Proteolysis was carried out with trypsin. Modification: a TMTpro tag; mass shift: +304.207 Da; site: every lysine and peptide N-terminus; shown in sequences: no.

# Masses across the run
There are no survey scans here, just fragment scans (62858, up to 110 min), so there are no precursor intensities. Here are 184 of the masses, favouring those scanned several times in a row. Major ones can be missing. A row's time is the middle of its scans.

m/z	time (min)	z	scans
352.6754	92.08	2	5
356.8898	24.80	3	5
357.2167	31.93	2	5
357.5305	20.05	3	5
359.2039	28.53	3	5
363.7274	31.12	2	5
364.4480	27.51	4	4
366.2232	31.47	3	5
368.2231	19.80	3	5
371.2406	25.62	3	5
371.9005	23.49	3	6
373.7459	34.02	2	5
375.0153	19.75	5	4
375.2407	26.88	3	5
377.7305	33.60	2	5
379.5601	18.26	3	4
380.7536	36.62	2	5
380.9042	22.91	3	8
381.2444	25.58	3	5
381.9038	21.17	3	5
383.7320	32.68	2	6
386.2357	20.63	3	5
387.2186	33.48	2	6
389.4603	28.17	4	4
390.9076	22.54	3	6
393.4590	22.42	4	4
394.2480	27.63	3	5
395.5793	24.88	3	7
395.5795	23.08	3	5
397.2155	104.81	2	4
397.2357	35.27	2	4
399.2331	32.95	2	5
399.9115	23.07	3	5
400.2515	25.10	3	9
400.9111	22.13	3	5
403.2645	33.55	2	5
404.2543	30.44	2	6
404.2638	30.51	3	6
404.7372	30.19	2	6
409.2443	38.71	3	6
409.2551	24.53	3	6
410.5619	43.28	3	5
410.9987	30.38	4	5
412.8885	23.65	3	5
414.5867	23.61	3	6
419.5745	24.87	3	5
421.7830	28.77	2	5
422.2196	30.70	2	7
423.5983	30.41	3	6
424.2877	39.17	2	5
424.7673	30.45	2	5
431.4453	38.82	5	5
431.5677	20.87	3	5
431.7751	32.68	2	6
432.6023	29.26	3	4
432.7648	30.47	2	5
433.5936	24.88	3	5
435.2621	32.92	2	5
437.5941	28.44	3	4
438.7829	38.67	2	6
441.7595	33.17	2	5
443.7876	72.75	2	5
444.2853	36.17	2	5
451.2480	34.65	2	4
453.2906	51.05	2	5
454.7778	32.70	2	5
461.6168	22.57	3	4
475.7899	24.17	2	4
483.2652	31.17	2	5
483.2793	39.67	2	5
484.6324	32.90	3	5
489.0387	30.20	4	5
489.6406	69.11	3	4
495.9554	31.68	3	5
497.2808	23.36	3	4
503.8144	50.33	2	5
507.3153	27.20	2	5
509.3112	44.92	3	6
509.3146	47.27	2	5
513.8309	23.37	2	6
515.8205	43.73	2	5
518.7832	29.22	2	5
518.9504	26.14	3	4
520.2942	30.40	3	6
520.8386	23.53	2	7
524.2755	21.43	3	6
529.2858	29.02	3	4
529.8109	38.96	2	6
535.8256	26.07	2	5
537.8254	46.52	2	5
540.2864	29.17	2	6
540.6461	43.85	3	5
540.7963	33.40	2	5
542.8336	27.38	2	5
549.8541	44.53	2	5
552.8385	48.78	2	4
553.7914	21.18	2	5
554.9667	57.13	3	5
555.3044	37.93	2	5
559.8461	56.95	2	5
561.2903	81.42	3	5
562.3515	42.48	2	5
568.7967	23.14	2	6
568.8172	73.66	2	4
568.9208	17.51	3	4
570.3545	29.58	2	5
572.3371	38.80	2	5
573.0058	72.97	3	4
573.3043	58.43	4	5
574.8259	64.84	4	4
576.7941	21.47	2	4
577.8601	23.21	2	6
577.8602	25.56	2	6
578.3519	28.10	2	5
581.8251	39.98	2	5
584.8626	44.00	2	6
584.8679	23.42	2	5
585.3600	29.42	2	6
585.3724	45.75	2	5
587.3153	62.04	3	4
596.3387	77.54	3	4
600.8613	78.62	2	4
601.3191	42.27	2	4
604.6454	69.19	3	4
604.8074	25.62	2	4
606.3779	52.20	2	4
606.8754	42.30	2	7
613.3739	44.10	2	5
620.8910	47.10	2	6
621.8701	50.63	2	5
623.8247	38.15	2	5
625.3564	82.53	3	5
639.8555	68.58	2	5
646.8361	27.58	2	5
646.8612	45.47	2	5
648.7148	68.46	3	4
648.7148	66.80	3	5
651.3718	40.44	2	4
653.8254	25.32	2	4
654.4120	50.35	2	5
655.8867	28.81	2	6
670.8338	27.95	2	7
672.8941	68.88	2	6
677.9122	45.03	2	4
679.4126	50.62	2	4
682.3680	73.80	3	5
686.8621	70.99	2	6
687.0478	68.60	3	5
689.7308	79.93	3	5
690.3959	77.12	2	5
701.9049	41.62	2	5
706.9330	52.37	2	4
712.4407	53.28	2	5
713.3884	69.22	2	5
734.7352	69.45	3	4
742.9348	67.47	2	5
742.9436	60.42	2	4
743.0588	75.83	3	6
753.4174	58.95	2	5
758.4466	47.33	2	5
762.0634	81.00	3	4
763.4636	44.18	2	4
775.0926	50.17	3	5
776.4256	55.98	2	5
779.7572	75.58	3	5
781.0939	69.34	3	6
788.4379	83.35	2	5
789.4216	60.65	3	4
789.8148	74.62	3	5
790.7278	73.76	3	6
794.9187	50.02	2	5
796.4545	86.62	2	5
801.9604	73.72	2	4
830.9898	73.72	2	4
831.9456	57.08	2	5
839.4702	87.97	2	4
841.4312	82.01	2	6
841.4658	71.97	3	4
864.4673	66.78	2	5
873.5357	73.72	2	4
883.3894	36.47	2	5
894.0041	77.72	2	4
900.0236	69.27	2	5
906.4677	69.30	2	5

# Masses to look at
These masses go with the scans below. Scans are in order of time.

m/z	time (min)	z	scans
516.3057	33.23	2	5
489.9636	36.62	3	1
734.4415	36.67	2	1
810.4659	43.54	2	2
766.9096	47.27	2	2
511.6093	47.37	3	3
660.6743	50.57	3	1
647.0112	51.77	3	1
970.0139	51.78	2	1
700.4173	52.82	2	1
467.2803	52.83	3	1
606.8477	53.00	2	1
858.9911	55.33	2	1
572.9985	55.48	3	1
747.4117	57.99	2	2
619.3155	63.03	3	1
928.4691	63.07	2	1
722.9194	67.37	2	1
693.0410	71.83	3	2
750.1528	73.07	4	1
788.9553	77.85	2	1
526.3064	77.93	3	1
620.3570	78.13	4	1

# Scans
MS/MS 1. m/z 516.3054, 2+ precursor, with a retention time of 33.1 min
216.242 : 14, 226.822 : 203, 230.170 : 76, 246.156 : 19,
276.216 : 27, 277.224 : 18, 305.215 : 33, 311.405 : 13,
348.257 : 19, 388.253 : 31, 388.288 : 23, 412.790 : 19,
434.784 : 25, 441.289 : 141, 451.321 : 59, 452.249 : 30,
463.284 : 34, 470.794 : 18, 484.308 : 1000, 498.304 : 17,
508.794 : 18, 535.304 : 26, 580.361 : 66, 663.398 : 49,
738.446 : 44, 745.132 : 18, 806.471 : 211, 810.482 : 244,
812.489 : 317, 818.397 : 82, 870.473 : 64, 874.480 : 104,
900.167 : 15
Marked peaks: -
Candidate peptides: no reliable match

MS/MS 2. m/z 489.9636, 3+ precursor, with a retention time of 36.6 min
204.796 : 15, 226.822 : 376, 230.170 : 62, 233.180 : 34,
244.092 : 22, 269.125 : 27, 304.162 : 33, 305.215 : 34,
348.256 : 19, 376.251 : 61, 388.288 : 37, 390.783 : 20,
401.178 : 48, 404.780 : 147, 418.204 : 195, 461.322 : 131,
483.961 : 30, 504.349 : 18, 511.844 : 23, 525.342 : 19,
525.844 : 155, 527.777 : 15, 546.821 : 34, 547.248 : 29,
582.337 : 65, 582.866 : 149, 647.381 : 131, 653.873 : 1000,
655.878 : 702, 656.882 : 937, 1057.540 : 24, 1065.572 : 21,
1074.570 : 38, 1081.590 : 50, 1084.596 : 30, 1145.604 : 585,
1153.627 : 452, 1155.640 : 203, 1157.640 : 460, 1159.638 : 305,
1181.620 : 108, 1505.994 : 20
Marked peaks: 304.16 is y(2) +ER | 418.20 is y(3) +N | 547.25 is y(4) +E | 546.82 is y(6)²⁺ +KL | 376.25 is b(1) +A | 404.78 is b(2)²⁺ +K | 461.32 is b(3)²⁺ +L | 525.84 is b(4)²⁺ +E | 582.87 is b(5)²⁺ +N | 647.38 is b(6)²⁺ +E | 401.18 is y(3)-NH3 | 348.26 is a(1) | 483.96 is parent-H2O³⁺ | 305.22 is intact tag
Candidate peptides:
1. AKLENER (very likely)

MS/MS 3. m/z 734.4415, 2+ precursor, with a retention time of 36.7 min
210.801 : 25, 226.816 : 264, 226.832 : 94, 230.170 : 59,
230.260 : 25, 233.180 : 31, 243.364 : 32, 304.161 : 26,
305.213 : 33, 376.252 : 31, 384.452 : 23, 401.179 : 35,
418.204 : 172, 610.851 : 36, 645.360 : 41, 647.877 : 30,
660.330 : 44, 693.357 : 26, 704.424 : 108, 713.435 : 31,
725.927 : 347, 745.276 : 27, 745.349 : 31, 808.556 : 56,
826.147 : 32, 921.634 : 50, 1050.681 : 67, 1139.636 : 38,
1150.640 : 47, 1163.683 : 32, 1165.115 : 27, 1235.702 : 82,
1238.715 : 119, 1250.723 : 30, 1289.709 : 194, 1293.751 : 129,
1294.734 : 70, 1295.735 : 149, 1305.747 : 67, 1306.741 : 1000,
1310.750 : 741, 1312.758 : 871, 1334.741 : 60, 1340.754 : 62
The same neutral mass as scan 2, in a different charge state and at about the same time. The peaks in common include that scan's b(1), y(2) and y(3).
Marked peaks: 304.16 is y(2) +ER | 418.20 is y(3) +N | 660.33 is y(5) +LE | 376.25 is b(1) +A | 808.56 is b(2) +K | 921.63 is b(3) +L | 1050.68 is b(4) +E | 1293.75 is b(6) +NE | 401.18 is y(3)-NH3 | 725.93 is parent-NH3²⁺ | 305.21 is intact tag
Candidate peptides:
1. AKLENER (very likely)

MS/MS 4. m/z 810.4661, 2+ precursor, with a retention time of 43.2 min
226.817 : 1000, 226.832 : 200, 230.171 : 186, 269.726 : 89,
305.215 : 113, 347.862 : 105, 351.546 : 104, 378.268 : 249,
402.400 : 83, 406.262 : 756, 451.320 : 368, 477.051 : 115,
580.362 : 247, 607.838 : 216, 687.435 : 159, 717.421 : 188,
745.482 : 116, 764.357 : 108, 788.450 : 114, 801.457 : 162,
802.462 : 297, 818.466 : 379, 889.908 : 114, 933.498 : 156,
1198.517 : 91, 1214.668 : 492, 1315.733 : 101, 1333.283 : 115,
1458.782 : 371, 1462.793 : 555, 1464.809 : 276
Marked peaks: 451.32 is y(1) +K | 580.36 is y(2) +E | 717.42 is y(3) +H | 818.47 is y(4) +T | 933.50 is y(5) +D | 1214.67 is y(8) +PLA | 607.84 is y(8)²⁺ | 406.26 is b(1) +T | 687.44 is b(4) +PLA | 802.46 is b(5) +D | 378.27 is a(1) | 801.46 is parent-H2O²⁺ | 305.22 is intact tag
Candidate peptides:
1. TPLADTHEK (near certain)

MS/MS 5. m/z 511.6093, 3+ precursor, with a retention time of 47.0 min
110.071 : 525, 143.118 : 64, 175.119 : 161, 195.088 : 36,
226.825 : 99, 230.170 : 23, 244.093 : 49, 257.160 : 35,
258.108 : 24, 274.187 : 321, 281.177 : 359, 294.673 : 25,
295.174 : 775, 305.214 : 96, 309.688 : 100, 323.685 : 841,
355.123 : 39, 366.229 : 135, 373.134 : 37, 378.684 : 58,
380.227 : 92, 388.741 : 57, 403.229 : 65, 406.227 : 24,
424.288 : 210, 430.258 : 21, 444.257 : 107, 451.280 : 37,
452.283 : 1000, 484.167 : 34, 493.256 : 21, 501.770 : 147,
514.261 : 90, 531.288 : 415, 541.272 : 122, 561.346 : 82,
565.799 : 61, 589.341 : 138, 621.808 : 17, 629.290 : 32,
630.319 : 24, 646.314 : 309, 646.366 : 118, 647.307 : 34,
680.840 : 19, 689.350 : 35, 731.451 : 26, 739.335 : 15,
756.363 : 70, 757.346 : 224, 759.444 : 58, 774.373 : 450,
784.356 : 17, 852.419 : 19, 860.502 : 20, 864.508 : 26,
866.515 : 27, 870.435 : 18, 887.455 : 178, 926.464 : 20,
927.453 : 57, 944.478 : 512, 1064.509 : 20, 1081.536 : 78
Marked peaks: 175.12 is y(1) +R | 274.19 is y(2) +V | 403.23 is y(3) +E | 531.29 is y(4) +Q | 646.31 is y(5) +D | 774.37 is y(6) +Q | 887.46 is y(7) +L | 944.48 is y(8) +G | 1081.54 is y(9) +H | 541.27 is y(9)²⁺ | 452.28 is b(1) +F | 589.34 is b(2) +H | 295.17 is b(2)²⁺ | 646.37 is b(3) +G | 323.69 is b(3)²⁺ | 759.44 is b(4) +L | 380.23 is b(4)²⁺ | 444.26 is b(5)²⁺ +Q | 501.77 is b(6)²⁺ +D | 565.80 is b(7)²⁺ +Q | 630.32 is b(8)²⁺ +E | 257.16 is y(2)-NH3 | 514.26 is y(4)-NH3 | 629.29 is y(5)-NH3 | 756.36 is y(6)-H2O | 757.35 is y(6)-NH3 | 378.68 is y(6)-H2O²⁺ | 870.44 is y(7)-NH3 | 926.46 is y(8)-H2O | 927.45 is y(8)-NH3 | 1064.51 is y(9)-NH3 | 493.26 is b(6)-NH3²⁺ | 621.81 is b(8)-NH3²⁺ | 424.29 is a(1) | 561.35 is a(2) | 731.45 is a(4) | 195.09 is HG internal | 244.09 is QD internal | 258.11 is QE internal | 355.12 is DQE-H2O internal | 373.13 is DQE internal | 110.07 is imm H | 305.21 is intact tag
Candidate peptides:
1. FHGLQDQEVR (near certain)

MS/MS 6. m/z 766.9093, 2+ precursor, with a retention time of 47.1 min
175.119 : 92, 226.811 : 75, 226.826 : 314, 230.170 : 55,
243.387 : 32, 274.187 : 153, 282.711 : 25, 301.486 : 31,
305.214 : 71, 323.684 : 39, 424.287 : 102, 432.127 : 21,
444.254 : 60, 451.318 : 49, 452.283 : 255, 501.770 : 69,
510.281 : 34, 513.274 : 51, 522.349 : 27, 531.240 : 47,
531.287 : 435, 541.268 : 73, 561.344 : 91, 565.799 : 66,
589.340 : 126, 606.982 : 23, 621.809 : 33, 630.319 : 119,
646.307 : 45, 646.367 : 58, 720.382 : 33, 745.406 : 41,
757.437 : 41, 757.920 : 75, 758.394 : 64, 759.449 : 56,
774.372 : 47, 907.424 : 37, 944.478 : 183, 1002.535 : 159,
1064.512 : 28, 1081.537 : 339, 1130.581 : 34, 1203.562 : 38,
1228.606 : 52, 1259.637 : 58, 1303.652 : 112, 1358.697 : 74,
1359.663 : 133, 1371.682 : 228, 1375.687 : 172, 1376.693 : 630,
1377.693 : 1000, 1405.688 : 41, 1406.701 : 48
Same neutral mass as scan 5, in a different charge state and at about the same time. Recurring here: scan 5's y(1), y(2), y(4), y(5), y(6), y(8), y(9) and y(9)²⁺.
Marked peaks: 175.12 is y(1) +R | 274.19 is y(2) +V | 531.29 is y(4) +QE | 646.31 is y(5) +D | 774.37 is y(6) +Q | 944.48 is y(8) +GL | 1081.54 is y(9) +H | 541.27 is y(9)²⁺ | 452.28 is b(1) +F | 589.34 is b(2) +H | 646.37 is b(3) +G | 759.45 is b(4) +L | 444.25 is b(5)²⁺ +Q | 1002.54 is b(6) +D | 501.77 is b(6)²⁺ | 1130.58 is b(7) +Q | 565.80 is b(7)²⁺ | 1259.64 is b(8) +E | 630.32 is b(8)²⁺ | 1358.70 is b(9) +V | 513.27 is y(4)-H2O | 1064.51 is y(9)-NH3 | 621.81 is b(8)-NH3²⁺ | 424.29 is a(1) | 561.34 is a(2) | 758.39 is parent-NH3²⁺ | 305.21 is intact tag
Candidate peptides:
1. FHGLQDQEVR (near certain)

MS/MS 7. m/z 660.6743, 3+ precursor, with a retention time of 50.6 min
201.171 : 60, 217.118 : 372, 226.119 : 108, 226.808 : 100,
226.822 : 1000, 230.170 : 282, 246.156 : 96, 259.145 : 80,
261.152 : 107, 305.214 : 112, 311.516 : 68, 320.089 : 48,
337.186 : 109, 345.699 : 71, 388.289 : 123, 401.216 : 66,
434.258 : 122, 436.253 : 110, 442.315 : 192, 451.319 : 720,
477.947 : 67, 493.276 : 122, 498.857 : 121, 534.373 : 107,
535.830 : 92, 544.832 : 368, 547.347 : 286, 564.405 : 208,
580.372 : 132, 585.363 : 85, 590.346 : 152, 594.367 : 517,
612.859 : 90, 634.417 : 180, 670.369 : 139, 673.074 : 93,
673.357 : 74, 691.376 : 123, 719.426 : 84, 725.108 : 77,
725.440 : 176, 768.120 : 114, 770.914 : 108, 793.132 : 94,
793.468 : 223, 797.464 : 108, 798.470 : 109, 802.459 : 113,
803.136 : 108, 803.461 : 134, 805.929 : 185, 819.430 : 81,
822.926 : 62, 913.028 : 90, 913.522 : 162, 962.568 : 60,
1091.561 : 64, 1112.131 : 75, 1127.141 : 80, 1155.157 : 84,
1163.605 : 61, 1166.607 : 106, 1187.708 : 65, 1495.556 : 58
Marked peaks: 451.32 is y(1) +K | 564.41 is y(2) +I | 798.47 is y(4) +SM(ox) | 436.25 is b(1) +M | 493.28 is b(2) +G | 691.38 is b(4) +PT | 819.43 is b(5) +Q | 305.21 is intact tag
Candidate peptides:
1. MGPTQM(ox)TDSM(ox)IK (near certain)

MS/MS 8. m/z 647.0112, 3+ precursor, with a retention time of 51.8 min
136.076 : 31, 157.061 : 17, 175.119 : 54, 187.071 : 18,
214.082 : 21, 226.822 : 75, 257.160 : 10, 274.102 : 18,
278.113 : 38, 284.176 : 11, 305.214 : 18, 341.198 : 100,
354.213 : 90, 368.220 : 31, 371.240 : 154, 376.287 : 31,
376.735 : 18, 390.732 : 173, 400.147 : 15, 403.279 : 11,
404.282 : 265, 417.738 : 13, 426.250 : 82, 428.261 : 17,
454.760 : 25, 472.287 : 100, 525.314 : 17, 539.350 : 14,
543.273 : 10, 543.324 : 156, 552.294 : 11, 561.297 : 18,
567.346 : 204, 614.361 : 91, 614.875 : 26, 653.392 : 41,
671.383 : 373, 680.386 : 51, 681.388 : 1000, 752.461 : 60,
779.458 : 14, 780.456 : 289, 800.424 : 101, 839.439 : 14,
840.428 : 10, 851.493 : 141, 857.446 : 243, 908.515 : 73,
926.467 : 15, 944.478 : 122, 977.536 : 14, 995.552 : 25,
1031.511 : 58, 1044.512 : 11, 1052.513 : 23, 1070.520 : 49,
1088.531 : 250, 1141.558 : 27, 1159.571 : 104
Marked peaks: 175.12 is y(1) +R | 371.24 is y(3) +PV | 472.29 is y(4) +T | 543.32 is y(5) +A | 614.36 is y(6) +A | 671.38 is y(7) +G | 800.42 is y(8) +E | 857.45 is y(9) +G | 944.48 is y(10) +S | 1031.51 is y(11) +S | 1088.53 is y(12) +G | 1159.57 is y(13) +A | 404.28 is b(1) +V | 567.35 is b(2) +Y | 681.39 is b(3) +N | 780.46 is b(4) +V | 851.49 is b(5) +A | 908.52 is b(6) +G | 995.55 is b(7) +S | 257.16 is y(2)-NH3 | 354.21 is y(3)-NH3 | 525.31 is y(5)-H2O | 839.44 is y(9)-H2O | 926.47 is y(10)-H2O | 1070.52 is y(12)-H2O | 1141.56 is y(13)-H2O | 977.54 is b(7)-H2O | 376.29 is a(1) | 539.35 is a(2) | 653.39 is a(3) | 752.46 is a(4) | 187.07 is GE internal | 274.10 is SGE internal | 278.11 is YN internal | 136.08 is imm Y | 305.21 is intact tag
Candidate peptides:
1. VYNVAGSSGEGAATPVR (near certain)

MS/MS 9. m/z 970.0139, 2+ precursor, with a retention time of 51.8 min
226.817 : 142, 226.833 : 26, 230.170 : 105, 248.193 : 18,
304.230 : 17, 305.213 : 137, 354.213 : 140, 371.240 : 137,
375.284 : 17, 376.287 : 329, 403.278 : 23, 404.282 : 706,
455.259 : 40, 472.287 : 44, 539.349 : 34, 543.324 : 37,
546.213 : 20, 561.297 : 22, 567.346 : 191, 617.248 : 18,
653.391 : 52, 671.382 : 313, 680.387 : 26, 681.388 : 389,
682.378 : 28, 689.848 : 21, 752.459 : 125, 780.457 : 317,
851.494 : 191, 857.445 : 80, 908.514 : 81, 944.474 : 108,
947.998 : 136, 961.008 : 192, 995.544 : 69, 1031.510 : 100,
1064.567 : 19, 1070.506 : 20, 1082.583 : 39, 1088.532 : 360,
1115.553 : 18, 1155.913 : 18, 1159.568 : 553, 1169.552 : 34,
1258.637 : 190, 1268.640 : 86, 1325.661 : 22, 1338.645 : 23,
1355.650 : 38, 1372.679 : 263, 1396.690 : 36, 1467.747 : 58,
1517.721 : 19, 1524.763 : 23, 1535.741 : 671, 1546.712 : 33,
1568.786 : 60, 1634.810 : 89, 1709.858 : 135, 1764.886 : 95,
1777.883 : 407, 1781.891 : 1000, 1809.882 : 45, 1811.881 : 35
The same neutral mass as scan 8, in a different charge state and at about the same time. Recurring here: that scan's y(4), y(5), y(7), y(9), y(10), y(11), y(12) and y(13).
Marked peaks: 371.24 is y(3) +PVR | 472.29 is y(4) +T | 543.32 is y(5) +A | 671.38 is y(7) +GA | 857.45 is y(9) +GE | 944.47 is y(10) +S | 1031.51 is y(11) +S | 1088.53 is y(12) +G | 1159.57 is y(13) +A | 1258.64 is y(14) +V | 1372.68 is y(15) +N | 1535.74 is y(16) +Y | 404.28 is b(1) +V | 567.35 is b(2) +Y | 681.39 is b(3) +N | 780.46 is b(4) +V | 851.49 is b(5) +A | 908.51 is b(6) +G | 995.54 is b(7) +S | 1082.58 is b(8) +S | 1268.64 is b(10) +GE | 1325.66 is b(11) +G | 1396.69 is b(12) +A | 1467.75 is b(13) +A | 1568.79 is b(14) +T | 354.21 is y(3)-NH3 | 455.26 is y(4)-NH3 | 1355.65 is y(15)-NH3 | 1517.72 is y(16)-H2O | 1064.57 is b(8)-H2O | 376.29 is a(1) | 539.35 is a(2) | 653.39 is a(3) | 752.46 is a(4) | 961.01 is parent-H2O²⁺ | 305.21 is intact tag
Candidate peptides:
1. VYNVAGSSGEGAATPVR (near certain)

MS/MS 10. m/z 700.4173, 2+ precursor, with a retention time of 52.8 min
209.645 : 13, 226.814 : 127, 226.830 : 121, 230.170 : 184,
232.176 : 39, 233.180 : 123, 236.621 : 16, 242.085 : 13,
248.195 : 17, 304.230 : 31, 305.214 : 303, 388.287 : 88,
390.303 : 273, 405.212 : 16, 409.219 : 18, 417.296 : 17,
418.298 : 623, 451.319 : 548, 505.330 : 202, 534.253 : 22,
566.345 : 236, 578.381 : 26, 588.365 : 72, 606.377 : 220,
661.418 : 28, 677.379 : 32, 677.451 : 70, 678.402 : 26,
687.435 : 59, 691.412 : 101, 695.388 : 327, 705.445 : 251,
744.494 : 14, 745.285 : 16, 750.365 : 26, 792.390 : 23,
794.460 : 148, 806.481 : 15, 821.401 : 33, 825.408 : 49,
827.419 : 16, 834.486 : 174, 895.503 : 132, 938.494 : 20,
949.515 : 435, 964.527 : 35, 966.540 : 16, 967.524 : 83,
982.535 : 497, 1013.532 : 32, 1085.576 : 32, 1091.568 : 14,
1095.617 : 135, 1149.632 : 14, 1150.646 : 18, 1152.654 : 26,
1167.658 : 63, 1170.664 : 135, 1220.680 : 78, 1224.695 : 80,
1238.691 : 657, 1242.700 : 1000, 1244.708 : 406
Marked peaks: 451.32 is y(1) +K | 566.35 is y(2) +D | 695.39 is y(3) +E | 794.46 is y(4) +V | 895.50 is y(5) +T | 982.54 is y(6) +S | 418.30 is b(1) +I | 505.33 is b(2) +S | 606.38 is b(3) +T | 705.45 is b(4) +V | 834.49 is b(5) +E | 949.52 is b(6) +D | 677.38 is y(3)-H2O | 964.53 is y(6)-H2O | 588.37 is b(3)-H2O | 687.44 is b(4)-H2O | 390.30 is a(1) | 578.38 is a(3) | 677.45 is a(4) | 691.41 is parent-H2O²⁺ | 305.21 is intact tag
Candidate peptides:
1. ISTVEDK (near certain)

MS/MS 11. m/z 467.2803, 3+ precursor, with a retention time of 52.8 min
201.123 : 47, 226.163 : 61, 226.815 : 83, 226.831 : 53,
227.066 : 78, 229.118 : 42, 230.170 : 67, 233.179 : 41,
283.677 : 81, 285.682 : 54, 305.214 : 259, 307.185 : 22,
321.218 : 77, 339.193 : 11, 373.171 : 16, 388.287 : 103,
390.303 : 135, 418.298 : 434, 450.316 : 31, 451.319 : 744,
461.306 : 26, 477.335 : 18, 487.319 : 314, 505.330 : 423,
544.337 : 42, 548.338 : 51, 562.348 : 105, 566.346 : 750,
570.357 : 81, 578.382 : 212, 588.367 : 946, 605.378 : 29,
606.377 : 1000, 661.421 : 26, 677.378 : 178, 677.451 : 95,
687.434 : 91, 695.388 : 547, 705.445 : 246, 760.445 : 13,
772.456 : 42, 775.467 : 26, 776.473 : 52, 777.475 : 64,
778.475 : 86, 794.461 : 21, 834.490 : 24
Same neutral mass as scan 10, in a different charge state and at about the same time. Recurring here: scan 10's b(2), b(3), b(4), b(5), y(1), y(2), y(3) and y(4).
Marked peaks: 451.32 is y(1) +K | 226.16 is y(1)²⁺ | 566.35 is y(2) +D | 283.68 is y(2)²⁺ | 695.39 is y(3) +E | 794.46 is y(4) +V | 418.30 is b(1) +I | 505.33 is b(2) +S | 606.38 is b(3) +T | 705.45 is b(4) +V | 834.49 is b(5) +E | 548.34 is y(2)-H2O | 677.38 is y(3)-H2O | 339.19 is y(3)-H2O²⁺ | 487.32 is b(2)-H2O | 588.37 is b(3)-H2O | 687.43 is b(4)-H2O | 390.30 is a(1) | 477.34 is a(2) | 578.38 is a(3) | 677.45 is a(4) | 201.12 is TV internal | 229.12 is VE internal | 305.21 is intact tag
Candidate peptides:
1. ISTVEDK (near certain)

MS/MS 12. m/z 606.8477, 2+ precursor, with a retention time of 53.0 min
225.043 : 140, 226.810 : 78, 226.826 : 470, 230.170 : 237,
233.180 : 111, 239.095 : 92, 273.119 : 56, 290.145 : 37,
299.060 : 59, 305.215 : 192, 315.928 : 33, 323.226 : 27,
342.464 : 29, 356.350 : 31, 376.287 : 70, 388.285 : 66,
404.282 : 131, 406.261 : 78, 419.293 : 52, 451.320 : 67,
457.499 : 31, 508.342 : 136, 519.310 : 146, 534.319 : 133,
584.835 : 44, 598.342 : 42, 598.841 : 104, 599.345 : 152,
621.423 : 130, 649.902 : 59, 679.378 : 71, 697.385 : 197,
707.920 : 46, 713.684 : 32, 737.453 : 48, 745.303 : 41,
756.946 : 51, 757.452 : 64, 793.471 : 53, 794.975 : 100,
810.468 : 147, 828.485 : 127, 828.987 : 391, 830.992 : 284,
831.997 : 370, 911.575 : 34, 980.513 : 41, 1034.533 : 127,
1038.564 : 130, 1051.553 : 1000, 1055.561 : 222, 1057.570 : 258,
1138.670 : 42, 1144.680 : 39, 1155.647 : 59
Marked peaks: 290.15 is y(2) +DR | 679.38 is y(5) +YLI | 406.26 is b(1) +T | 534.32 is b(2) +Q | 697.39 is b(3) +Y | 810.47 is b(4) +L | 1038.56 is b(6) +ID | 273.12 is y(2)-NH3 | 598.34 is parent-NH3²⁺ | 305.22 is intact tag
Candidate peptides:
1. TQYLIDR (very likely)

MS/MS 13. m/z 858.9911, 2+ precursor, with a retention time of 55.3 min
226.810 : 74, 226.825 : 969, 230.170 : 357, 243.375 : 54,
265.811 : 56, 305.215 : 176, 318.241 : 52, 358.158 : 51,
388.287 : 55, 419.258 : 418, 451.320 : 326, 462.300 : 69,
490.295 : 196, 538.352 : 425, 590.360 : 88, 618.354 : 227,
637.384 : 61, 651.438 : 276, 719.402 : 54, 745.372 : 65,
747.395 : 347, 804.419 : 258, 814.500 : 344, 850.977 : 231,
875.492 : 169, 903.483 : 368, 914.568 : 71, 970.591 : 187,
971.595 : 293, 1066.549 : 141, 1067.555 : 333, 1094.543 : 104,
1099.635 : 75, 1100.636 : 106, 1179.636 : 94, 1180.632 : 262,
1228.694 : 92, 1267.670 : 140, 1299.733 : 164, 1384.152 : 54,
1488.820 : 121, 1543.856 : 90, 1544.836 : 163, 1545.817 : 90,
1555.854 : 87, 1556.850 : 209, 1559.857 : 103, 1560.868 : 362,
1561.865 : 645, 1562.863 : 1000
Marked peaks: 451.32 is y(1) +K | 538.35 is y(2) +S | 651.44 is y(3) +L | 814.50 is y(4) +Y | 970.59 is y(6) +GV | 1099.64 is y(7) +E | 419.26 is b(1) +N | 490.30 is b(2) +A | 618.35 is b(3) +Q | 747.40 is b(4) +E | 804.42 is b(5) +G | 903.48 is b(6) +V | 1066.55 is b(7) +Y | 1179.64 is b(8) +L | 462.30 is a(2) | 590.36 is a(3) | 719.40 is a(4) | 875.49 is a(6) | 305.22 is intact tag
Candidate peptides:
1. NAQEGVYLSK (near certain)

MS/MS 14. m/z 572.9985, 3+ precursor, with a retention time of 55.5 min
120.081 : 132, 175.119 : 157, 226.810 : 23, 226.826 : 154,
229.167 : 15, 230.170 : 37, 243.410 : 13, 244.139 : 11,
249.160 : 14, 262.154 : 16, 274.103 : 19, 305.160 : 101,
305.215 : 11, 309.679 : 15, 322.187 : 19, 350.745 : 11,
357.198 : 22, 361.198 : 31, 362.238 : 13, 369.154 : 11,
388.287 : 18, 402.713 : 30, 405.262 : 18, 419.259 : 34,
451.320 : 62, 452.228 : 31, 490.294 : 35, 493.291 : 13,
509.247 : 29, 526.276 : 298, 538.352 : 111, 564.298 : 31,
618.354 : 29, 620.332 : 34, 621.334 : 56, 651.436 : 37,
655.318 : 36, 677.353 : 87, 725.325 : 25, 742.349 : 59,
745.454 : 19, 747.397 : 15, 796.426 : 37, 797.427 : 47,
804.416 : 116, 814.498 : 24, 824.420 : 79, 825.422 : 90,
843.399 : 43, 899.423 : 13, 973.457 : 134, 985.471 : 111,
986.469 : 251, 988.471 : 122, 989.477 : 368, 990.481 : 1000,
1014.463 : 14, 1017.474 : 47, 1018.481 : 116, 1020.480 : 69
Same neutral mass as scan 13, at another charge and at about the same time. The peaks in common include scan 13's b(2), b(3), b(4), b(5), y(1), y(2), y(3) and y(4).
Marked peaks: 451.32 is y(1) +K | 538.35 is y(2) +S | 651.44 is y(3) +L | 814.50 is y(4) +Y | 419.26 is b(1) +N | 490.29 is b(2) +A | 618.35 is b(3) +Q | 747.40 is b(4) +E | 804.42 is b(5) +G | 305.22 is intact tag
Candidate peptides:
1. NAQEGVYLSK (very likely)

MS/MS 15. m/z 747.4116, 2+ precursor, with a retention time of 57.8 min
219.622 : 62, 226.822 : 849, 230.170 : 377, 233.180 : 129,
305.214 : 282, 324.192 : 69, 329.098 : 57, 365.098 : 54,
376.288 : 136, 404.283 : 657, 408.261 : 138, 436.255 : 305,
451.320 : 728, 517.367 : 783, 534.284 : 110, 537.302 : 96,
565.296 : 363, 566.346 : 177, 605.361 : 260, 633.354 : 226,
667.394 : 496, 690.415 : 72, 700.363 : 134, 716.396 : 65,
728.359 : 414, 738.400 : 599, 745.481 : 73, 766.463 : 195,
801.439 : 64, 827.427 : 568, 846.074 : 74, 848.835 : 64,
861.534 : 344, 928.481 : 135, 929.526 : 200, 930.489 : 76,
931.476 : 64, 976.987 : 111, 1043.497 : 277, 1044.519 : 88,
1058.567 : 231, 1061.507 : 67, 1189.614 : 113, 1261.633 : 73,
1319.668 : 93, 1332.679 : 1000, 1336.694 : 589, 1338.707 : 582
Marked peaks: 451.32 is y(1) +K | 566.35 is y(2) +D | 667.39 is y(3) +T | 766.46 is y(4) +V | 929.53 is y(5) +Y | 1058.57 is y(6) +E | 436.26 is b(1) +M | 565.30 is b(2) +E | 728.36 is b(3) +Y | 827.43 is b(4) +V | 928.48 is b(5) +T | 1043.50 is b(6) +D | 408.26 is a(1) | 537.30 is a(2) | 700.36 is a(3) | 738.40 is parent-H2O²⁺ | 305.21 is intact tag
Candidate peptides:
1. MEYVTDK (near certain)

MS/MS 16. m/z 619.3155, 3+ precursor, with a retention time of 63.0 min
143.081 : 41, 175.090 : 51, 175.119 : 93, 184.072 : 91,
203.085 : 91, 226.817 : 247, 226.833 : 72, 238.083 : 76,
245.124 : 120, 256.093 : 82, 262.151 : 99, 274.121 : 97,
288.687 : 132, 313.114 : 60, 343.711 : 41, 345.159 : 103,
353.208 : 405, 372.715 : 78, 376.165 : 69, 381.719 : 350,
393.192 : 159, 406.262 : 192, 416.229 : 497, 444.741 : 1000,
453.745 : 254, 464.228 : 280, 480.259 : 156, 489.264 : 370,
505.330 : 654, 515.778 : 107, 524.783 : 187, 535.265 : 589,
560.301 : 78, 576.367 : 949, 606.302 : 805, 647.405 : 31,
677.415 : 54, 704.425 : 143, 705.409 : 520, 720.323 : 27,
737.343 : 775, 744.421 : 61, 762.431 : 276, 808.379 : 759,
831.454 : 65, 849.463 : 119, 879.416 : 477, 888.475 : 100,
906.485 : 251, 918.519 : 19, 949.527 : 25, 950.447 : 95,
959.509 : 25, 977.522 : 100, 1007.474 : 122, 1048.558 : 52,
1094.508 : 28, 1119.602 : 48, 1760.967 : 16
Marked peaks: 175.12 is y(1) +R | 262.15 is y(2) +S | 393.19 is y(3) +M | 464.23 is y(4) +A | 535.27 is y(5) +A | 606.30 is y(6) +A | 737.34 is y(7) +M | 808.38 is y(8) +A | 879.42 is y(9) +A | 950.45 is y(10) +A | 1007.47 is y(11) +G | 1094.51 is y(12) +S | 406.26 is b(1) +T | 505.33 is b(2) +V | 576.37 is b(3) +A | 705.41 is b(4) +E | 762.43 is b(5) +G | 849.46 is b(6) +S | 906.49 is b(7) +G | 977.52 is b(8) +A | 1048.56 is b(9) +A | 1119.60 is b(10) +A | 245.12 is y(2)-NH3 | 376.17 is y(3)-NH3 | 720.32 is y(7)-NH3 | 744.42 is b(5)-H2O | 831.45 is b(6)-H2O | 888.48 is b(7)-H2O | 959.51 is b(8)-H2O | 677.42 is a(4) | 949.53 is a(8) | 143.08 is AA internal | 175.09 is AM-CO internal | 203.09 is AM internal | 274.12 is AAM internal | 345.16 is AAAM internal
Candidate peptides:
1. TVAEGSGAAAMAAAMSR (near certain)

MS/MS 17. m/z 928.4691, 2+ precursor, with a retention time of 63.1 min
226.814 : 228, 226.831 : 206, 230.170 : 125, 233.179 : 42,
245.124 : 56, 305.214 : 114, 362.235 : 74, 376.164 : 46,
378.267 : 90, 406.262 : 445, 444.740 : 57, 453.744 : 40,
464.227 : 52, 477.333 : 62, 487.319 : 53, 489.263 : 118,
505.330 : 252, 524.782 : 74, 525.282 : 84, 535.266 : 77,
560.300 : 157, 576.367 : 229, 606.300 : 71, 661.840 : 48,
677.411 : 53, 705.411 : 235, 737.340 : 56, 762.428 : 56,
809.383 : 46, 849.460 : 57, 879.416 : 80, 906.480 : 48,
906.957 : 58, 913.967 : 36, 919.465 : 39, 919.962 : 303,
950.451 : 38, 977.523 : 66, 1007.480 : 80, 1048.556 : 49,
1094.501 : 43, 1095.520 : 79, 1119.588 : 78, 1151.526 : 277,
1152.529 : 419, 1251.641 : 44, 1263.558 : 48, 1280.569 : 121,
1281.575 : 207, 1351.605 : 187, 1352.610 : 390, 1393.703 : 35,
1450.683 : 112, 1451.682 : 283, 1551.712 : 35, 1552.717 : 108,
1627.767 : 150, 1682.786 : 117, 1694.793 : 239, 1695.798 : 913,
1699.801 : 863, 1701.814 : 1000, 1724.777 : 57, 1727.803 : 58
Same neutral mass as scan 16, at another charge and at about the same time. The peaks in common include that scan's y(4), y(5), y(6), y(7), y(9), y(10), y(11) and y(12).
Marked peaks: 464.23 is y(4) | 535.27 is y(5) +A | 606.30 is y(6) +A | 737.34 is y(7) +M | 879.42 is y(9) +AA | 950.45 is y(10) +A | 1007.48 is y(11) +G | 1094.50 is y(12) +S | 1151.53 is y(13) +G | 1280.57 is y(14) +E | 1351.61 is y(15) +A | 1450.68 is y(16) +V | 406.26 is b(1) +T | 505.33 is b(2) +V | 576.37 is b(3) +A | 705.41 is b(4) +E | 762.43 is b(5) +G | 849.46 is b(6) +S | 906.48 is b(7) +G | 977.52 is b(8) +A | 1048.56 is b(9) +A | 1119.59 is b(10) +A | 245.12 is y(2)-NH3 | 376.16 is y(3)-NH3 | 487.32 is b(2)-H2O | 378.27 is a(1) | 477.33 is a(2) | 677.41 is a(4) | 919.47 is parent-H2O²⁺ | 919.96 is parent-NH3²⁺ | 305.21 is intact tag
Candidate peptides:
1. TVAEGSGAAAMAAAMSR (near certain)

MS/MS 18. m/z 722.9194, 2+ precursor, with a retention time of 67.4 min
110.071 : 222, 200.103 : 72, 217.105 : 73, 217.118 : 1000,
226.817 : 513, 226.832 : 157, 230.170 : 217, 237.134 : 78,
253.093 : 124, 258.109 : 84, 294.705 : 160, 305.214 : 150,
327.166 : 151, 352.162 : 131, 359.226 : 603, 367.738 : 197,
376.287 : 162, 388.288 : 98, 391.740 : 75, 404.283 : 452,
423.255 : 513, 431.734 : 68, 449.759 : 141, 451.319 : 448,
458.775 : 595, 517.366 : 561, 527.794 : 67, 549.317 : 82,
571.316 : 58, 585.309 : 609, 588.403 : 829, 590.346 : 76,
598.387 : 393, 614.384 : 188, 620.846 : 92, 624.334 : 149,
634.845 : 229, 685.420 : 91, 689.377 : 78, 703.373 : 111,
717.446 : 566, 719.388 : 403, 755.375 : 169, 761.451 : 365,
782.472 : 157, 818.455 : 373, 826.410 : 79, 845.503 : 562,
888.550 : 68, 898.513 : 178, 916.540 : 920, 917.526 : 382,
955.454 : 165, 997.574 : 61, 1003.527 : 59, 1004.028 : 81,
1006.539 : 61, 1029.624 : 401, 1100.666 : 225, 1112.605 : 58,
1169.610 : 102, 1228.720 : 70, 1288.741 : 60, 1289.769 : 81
Marked peaks: 217.12 is y(2) +PT | 404.28 is b(1) +V | 517.37 is b(2) +L | 588.40 is b(3) +A | 717.45 is b(4) +E | 845.50 is b(5) +Q | 916.54 is b(6) +A | 1029.62 is b(7) +L | 1100.67 is b(8) +A | 1228.72 is b(9) +Q | 327.17 is y(3)-H2O | 376.29 is a(1) | 888.55 is a(6) | 305.21 is intact tag
Candidate peptides:
1. VLAEQALAQPT (near certain)

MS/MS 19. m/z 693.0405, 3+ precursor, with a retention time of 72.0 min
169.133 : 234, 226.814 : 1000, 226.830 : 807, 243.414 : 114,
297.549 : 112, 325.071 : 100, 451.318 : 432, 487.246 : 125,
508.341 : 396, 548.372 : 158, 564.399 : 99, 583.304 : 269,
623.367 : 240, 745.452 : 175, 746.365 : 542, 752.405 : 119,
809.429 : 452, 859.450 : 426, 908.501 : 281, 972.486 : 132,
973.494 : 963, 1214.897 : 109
Marked peaks: 451.32 is y(1) +K | 508.34 is y(2) +G | 623.37 is y(3) +D | 752.41 is y(4) +E | 809.43 is y(5) +G | 908.50 is y(6) +V | 583.30 is b(2) +YD | 746.37 is b(3) +Y | 859.45 is b(4) +L | 973.49 is b(5) +N
Candidate peptides:
1. YDYLNPVVGEDGK (near certain)

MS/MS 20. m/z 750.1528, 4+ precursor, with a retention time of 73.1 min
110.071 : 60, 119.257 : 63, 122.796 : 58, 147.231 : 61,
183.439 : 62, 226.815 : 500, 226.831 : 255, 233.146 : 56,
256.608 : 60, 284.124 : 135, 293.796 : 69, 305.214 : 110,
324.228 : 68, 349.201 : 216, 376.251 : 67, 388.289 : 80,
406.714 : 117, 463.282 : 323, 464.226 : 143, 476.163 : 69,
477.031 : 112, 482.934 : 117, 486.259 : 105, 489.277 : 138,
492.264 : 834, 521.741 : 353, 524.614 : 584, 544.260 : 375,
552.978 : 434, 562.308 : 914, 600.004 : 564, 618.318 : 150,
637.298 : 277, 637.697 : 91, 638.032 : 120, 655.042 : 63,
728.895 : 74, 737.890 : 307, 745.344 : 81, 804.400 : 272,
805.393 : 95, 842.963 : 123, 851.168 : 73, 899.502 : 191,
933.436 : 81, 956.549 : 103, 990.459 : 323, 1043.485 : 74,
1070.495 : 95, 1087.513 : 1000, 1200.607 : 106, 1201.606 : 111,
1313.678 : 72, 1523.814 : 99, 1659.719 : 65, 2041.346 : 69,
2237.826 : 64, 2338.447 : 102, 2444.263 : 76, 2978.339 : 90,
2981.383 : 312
Marked peaks: 489.28 is y(4) | 618.32 is y(5) +E | 804.40 is y(6) +W | 933.44 is y(7) +E | 990.46 is y(8) +G | 1087.51 is y(9) +P | 544.26 is y(9)²⁺ | 1200.61 is y(10) +L | 1313.68 is y(11) +L | 1523.81 is y(13) +PI | 376.25 is b(1) +A | 463.28 is b(2) +S | 349.20 is b(4)²⁺ +PH | 406.71 is b(5)²⁺ +D | 464.23 is b(6)²⁺ +D | 521.74 is b(7)²⁺ +D | 737.89 is b(8)²⁺ +K | 492.26 is b(8)³⁺ | 524.61 is b(9)³⁺ +P | 842.96 is b(10)²⁺ +I | 562.31 is b(10)³⁺ | 899.50 is b(11)²⁺ +L | 600.00 is b(11)³⁺ | 637.70 is b(12)³⁺ +L | 1070.50 is y(9)-NH3 | 284.12 is PGE internal | 324.23 is PIL internal | 110.07 is imm H | 305.21 is intact tag | 638.03 is b(12)³⁺ M+1 | 1201.61 is y(10) M+1
Candidate peptides:
1. ASPHDDDKPILLPGEWEVNTR (near certain)

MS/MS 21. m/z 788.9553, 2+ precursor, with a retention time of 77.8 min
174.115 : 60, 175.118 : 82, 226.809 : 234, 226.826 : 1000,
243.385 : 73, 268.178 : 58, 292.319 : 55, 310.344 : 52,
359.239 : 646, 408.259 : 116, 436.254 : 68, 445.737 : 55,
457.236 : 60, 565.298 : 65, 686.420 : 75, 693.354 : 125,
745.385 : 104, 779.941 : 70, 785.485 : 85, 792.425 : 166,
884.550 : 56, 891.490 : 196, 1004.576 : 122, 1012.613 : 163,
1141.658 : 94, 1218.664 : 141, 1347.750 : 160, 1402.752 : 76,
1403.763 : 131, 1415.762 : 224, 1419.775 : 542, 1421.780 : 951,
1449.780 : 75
Marked peaks: 175.12 is y(1) +R | 359.24 is y(3) +AI | 686.42 is y(6) +IVD | 785.49 is y(7) +V | 884.55 is y(8) +V | 1012.61 is y(9) +Q | 1141.66 is y(10) +E | 436.25 is b(1) +M | 565.30 is b(2) +E | 693.35 is b(3) +Q | 792.43 is b(4) +V | 891.49 is b(5) +V | 1004.58 is b(6) +I | 1218.66 is b(8) +VD | 457.24 is y(4)-NH3 | 408.26 is a(1) | 779.94 is parent-H2O²⁺
Candidate peptides:
1. MEQVVIVDAIR (near certain)

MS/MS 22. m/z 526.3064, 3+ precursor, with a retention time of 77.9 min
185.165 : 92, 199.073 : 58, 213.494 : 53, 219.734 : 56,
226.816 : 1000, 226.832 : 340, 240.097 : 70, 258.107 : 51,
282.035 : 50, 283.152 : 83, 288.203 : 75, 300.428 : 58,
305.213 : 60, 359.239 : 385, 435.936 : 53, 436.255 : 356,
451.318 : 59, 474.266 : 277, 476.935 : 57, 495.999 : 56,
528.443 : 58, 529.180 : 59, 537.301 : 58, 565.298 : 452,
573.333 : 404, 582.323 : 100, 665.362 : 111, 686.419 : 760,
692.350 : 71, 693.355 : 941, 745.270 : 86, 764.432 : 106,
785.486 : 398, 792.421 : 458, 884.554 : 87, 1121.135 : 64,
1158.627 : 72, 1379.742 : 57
Same neutral mass as scan 21, in a different charge state and at about the same time. The peaks in common include that scan's b(1), b(2), b(3), b(4), y(3), y(6), y(7) and y(8).
Marked peaks: 288.20 is y(2) +IR | 359.24 is y(3) +A | 474.27 is y(4) +D | 573.33 is y(5) +V | 686.42 is y(6) +I | 785.49 is y(7) +V | 884.55 is y(8) +V | 436.26 is b(1) +M | 565.30 is b(2) +E | 693.36 is b(3) +Q | 792.42 is b(4) +V | 537.30 is a(2) | 665.36 is a(3) | 764.43 is a(4) | 240.10 is EQ-H2O internal | 258.11 is EQ internal | 305.21 is intact tag
Candidate peptides:
1. MEQVVIVDAIR (near certain)

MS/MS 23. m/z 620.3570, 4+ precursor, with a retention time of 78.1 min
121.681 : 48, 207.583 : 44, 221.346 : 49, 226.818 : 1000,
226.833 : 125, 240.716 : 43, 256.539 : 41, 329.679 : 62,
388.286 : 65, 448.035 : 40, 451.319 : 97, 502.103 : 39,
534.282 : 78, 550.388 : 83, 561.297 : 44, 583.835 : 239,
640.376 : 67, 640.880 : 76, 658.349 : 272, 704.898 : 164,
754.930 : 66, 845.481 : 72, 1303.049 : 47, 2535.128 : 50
Marked peaks: 561.30 is y(5) | 658.35 is y(6) +P | 329.68 is y(6)²⁺ | 534.28 is b(2) +ND | 583.84 is b(5)²⁺ +AEK | 640.38 is b(6)²⁺ +I | 704.90 is b(7)²⁺ +E | 845.48 is b(10)-H2O²⁺ | 640.88 is b(6)²⁺ M+1
Candidate peptides:
1. NDAEKIEVLSIPSIEGR (very likely)

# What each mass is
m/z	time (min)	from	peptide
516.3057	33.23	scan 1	unknown
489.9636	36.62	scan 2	AKLENER
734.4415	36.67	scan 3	AKLENER
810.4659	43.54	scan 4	TPLADTHEK
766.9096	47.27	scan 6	FHGLQDQEVR
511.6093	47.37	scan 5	FHGLQDQEVR
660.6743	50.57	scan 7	MGPTQM(ox)TDSM(ox)IK
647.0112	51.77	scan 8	VYNVAGSSGEGAATPVR
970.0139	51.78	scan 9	VYNVAGSSGEGAATPVR
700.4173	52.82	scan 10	ISTVEDK
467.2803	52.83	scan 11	ISTVEDK
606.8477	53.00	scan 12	TQYLIDR
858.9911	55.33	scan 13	NAQEGVYLSK
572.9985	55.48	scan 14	NAQEGVYLSK
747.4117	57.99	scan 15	MEYVTDK
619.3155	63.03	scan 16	TVAEGSGAAAMAAAMSR
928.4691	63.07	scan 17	TVAEGSGAAAMAAAMSR
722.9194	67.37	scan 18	VLAEQALAQPT
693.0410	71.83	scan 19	YDYLNPVVGEDGK
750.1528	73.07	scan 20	ASPHDDDKPILLPGEWEVNTR
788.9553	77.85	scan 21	MEQVVIVDAIR
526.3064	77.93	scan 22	MEQVVIVDAIR
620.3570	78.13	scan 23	NDAEKIEVLSIPSIEGR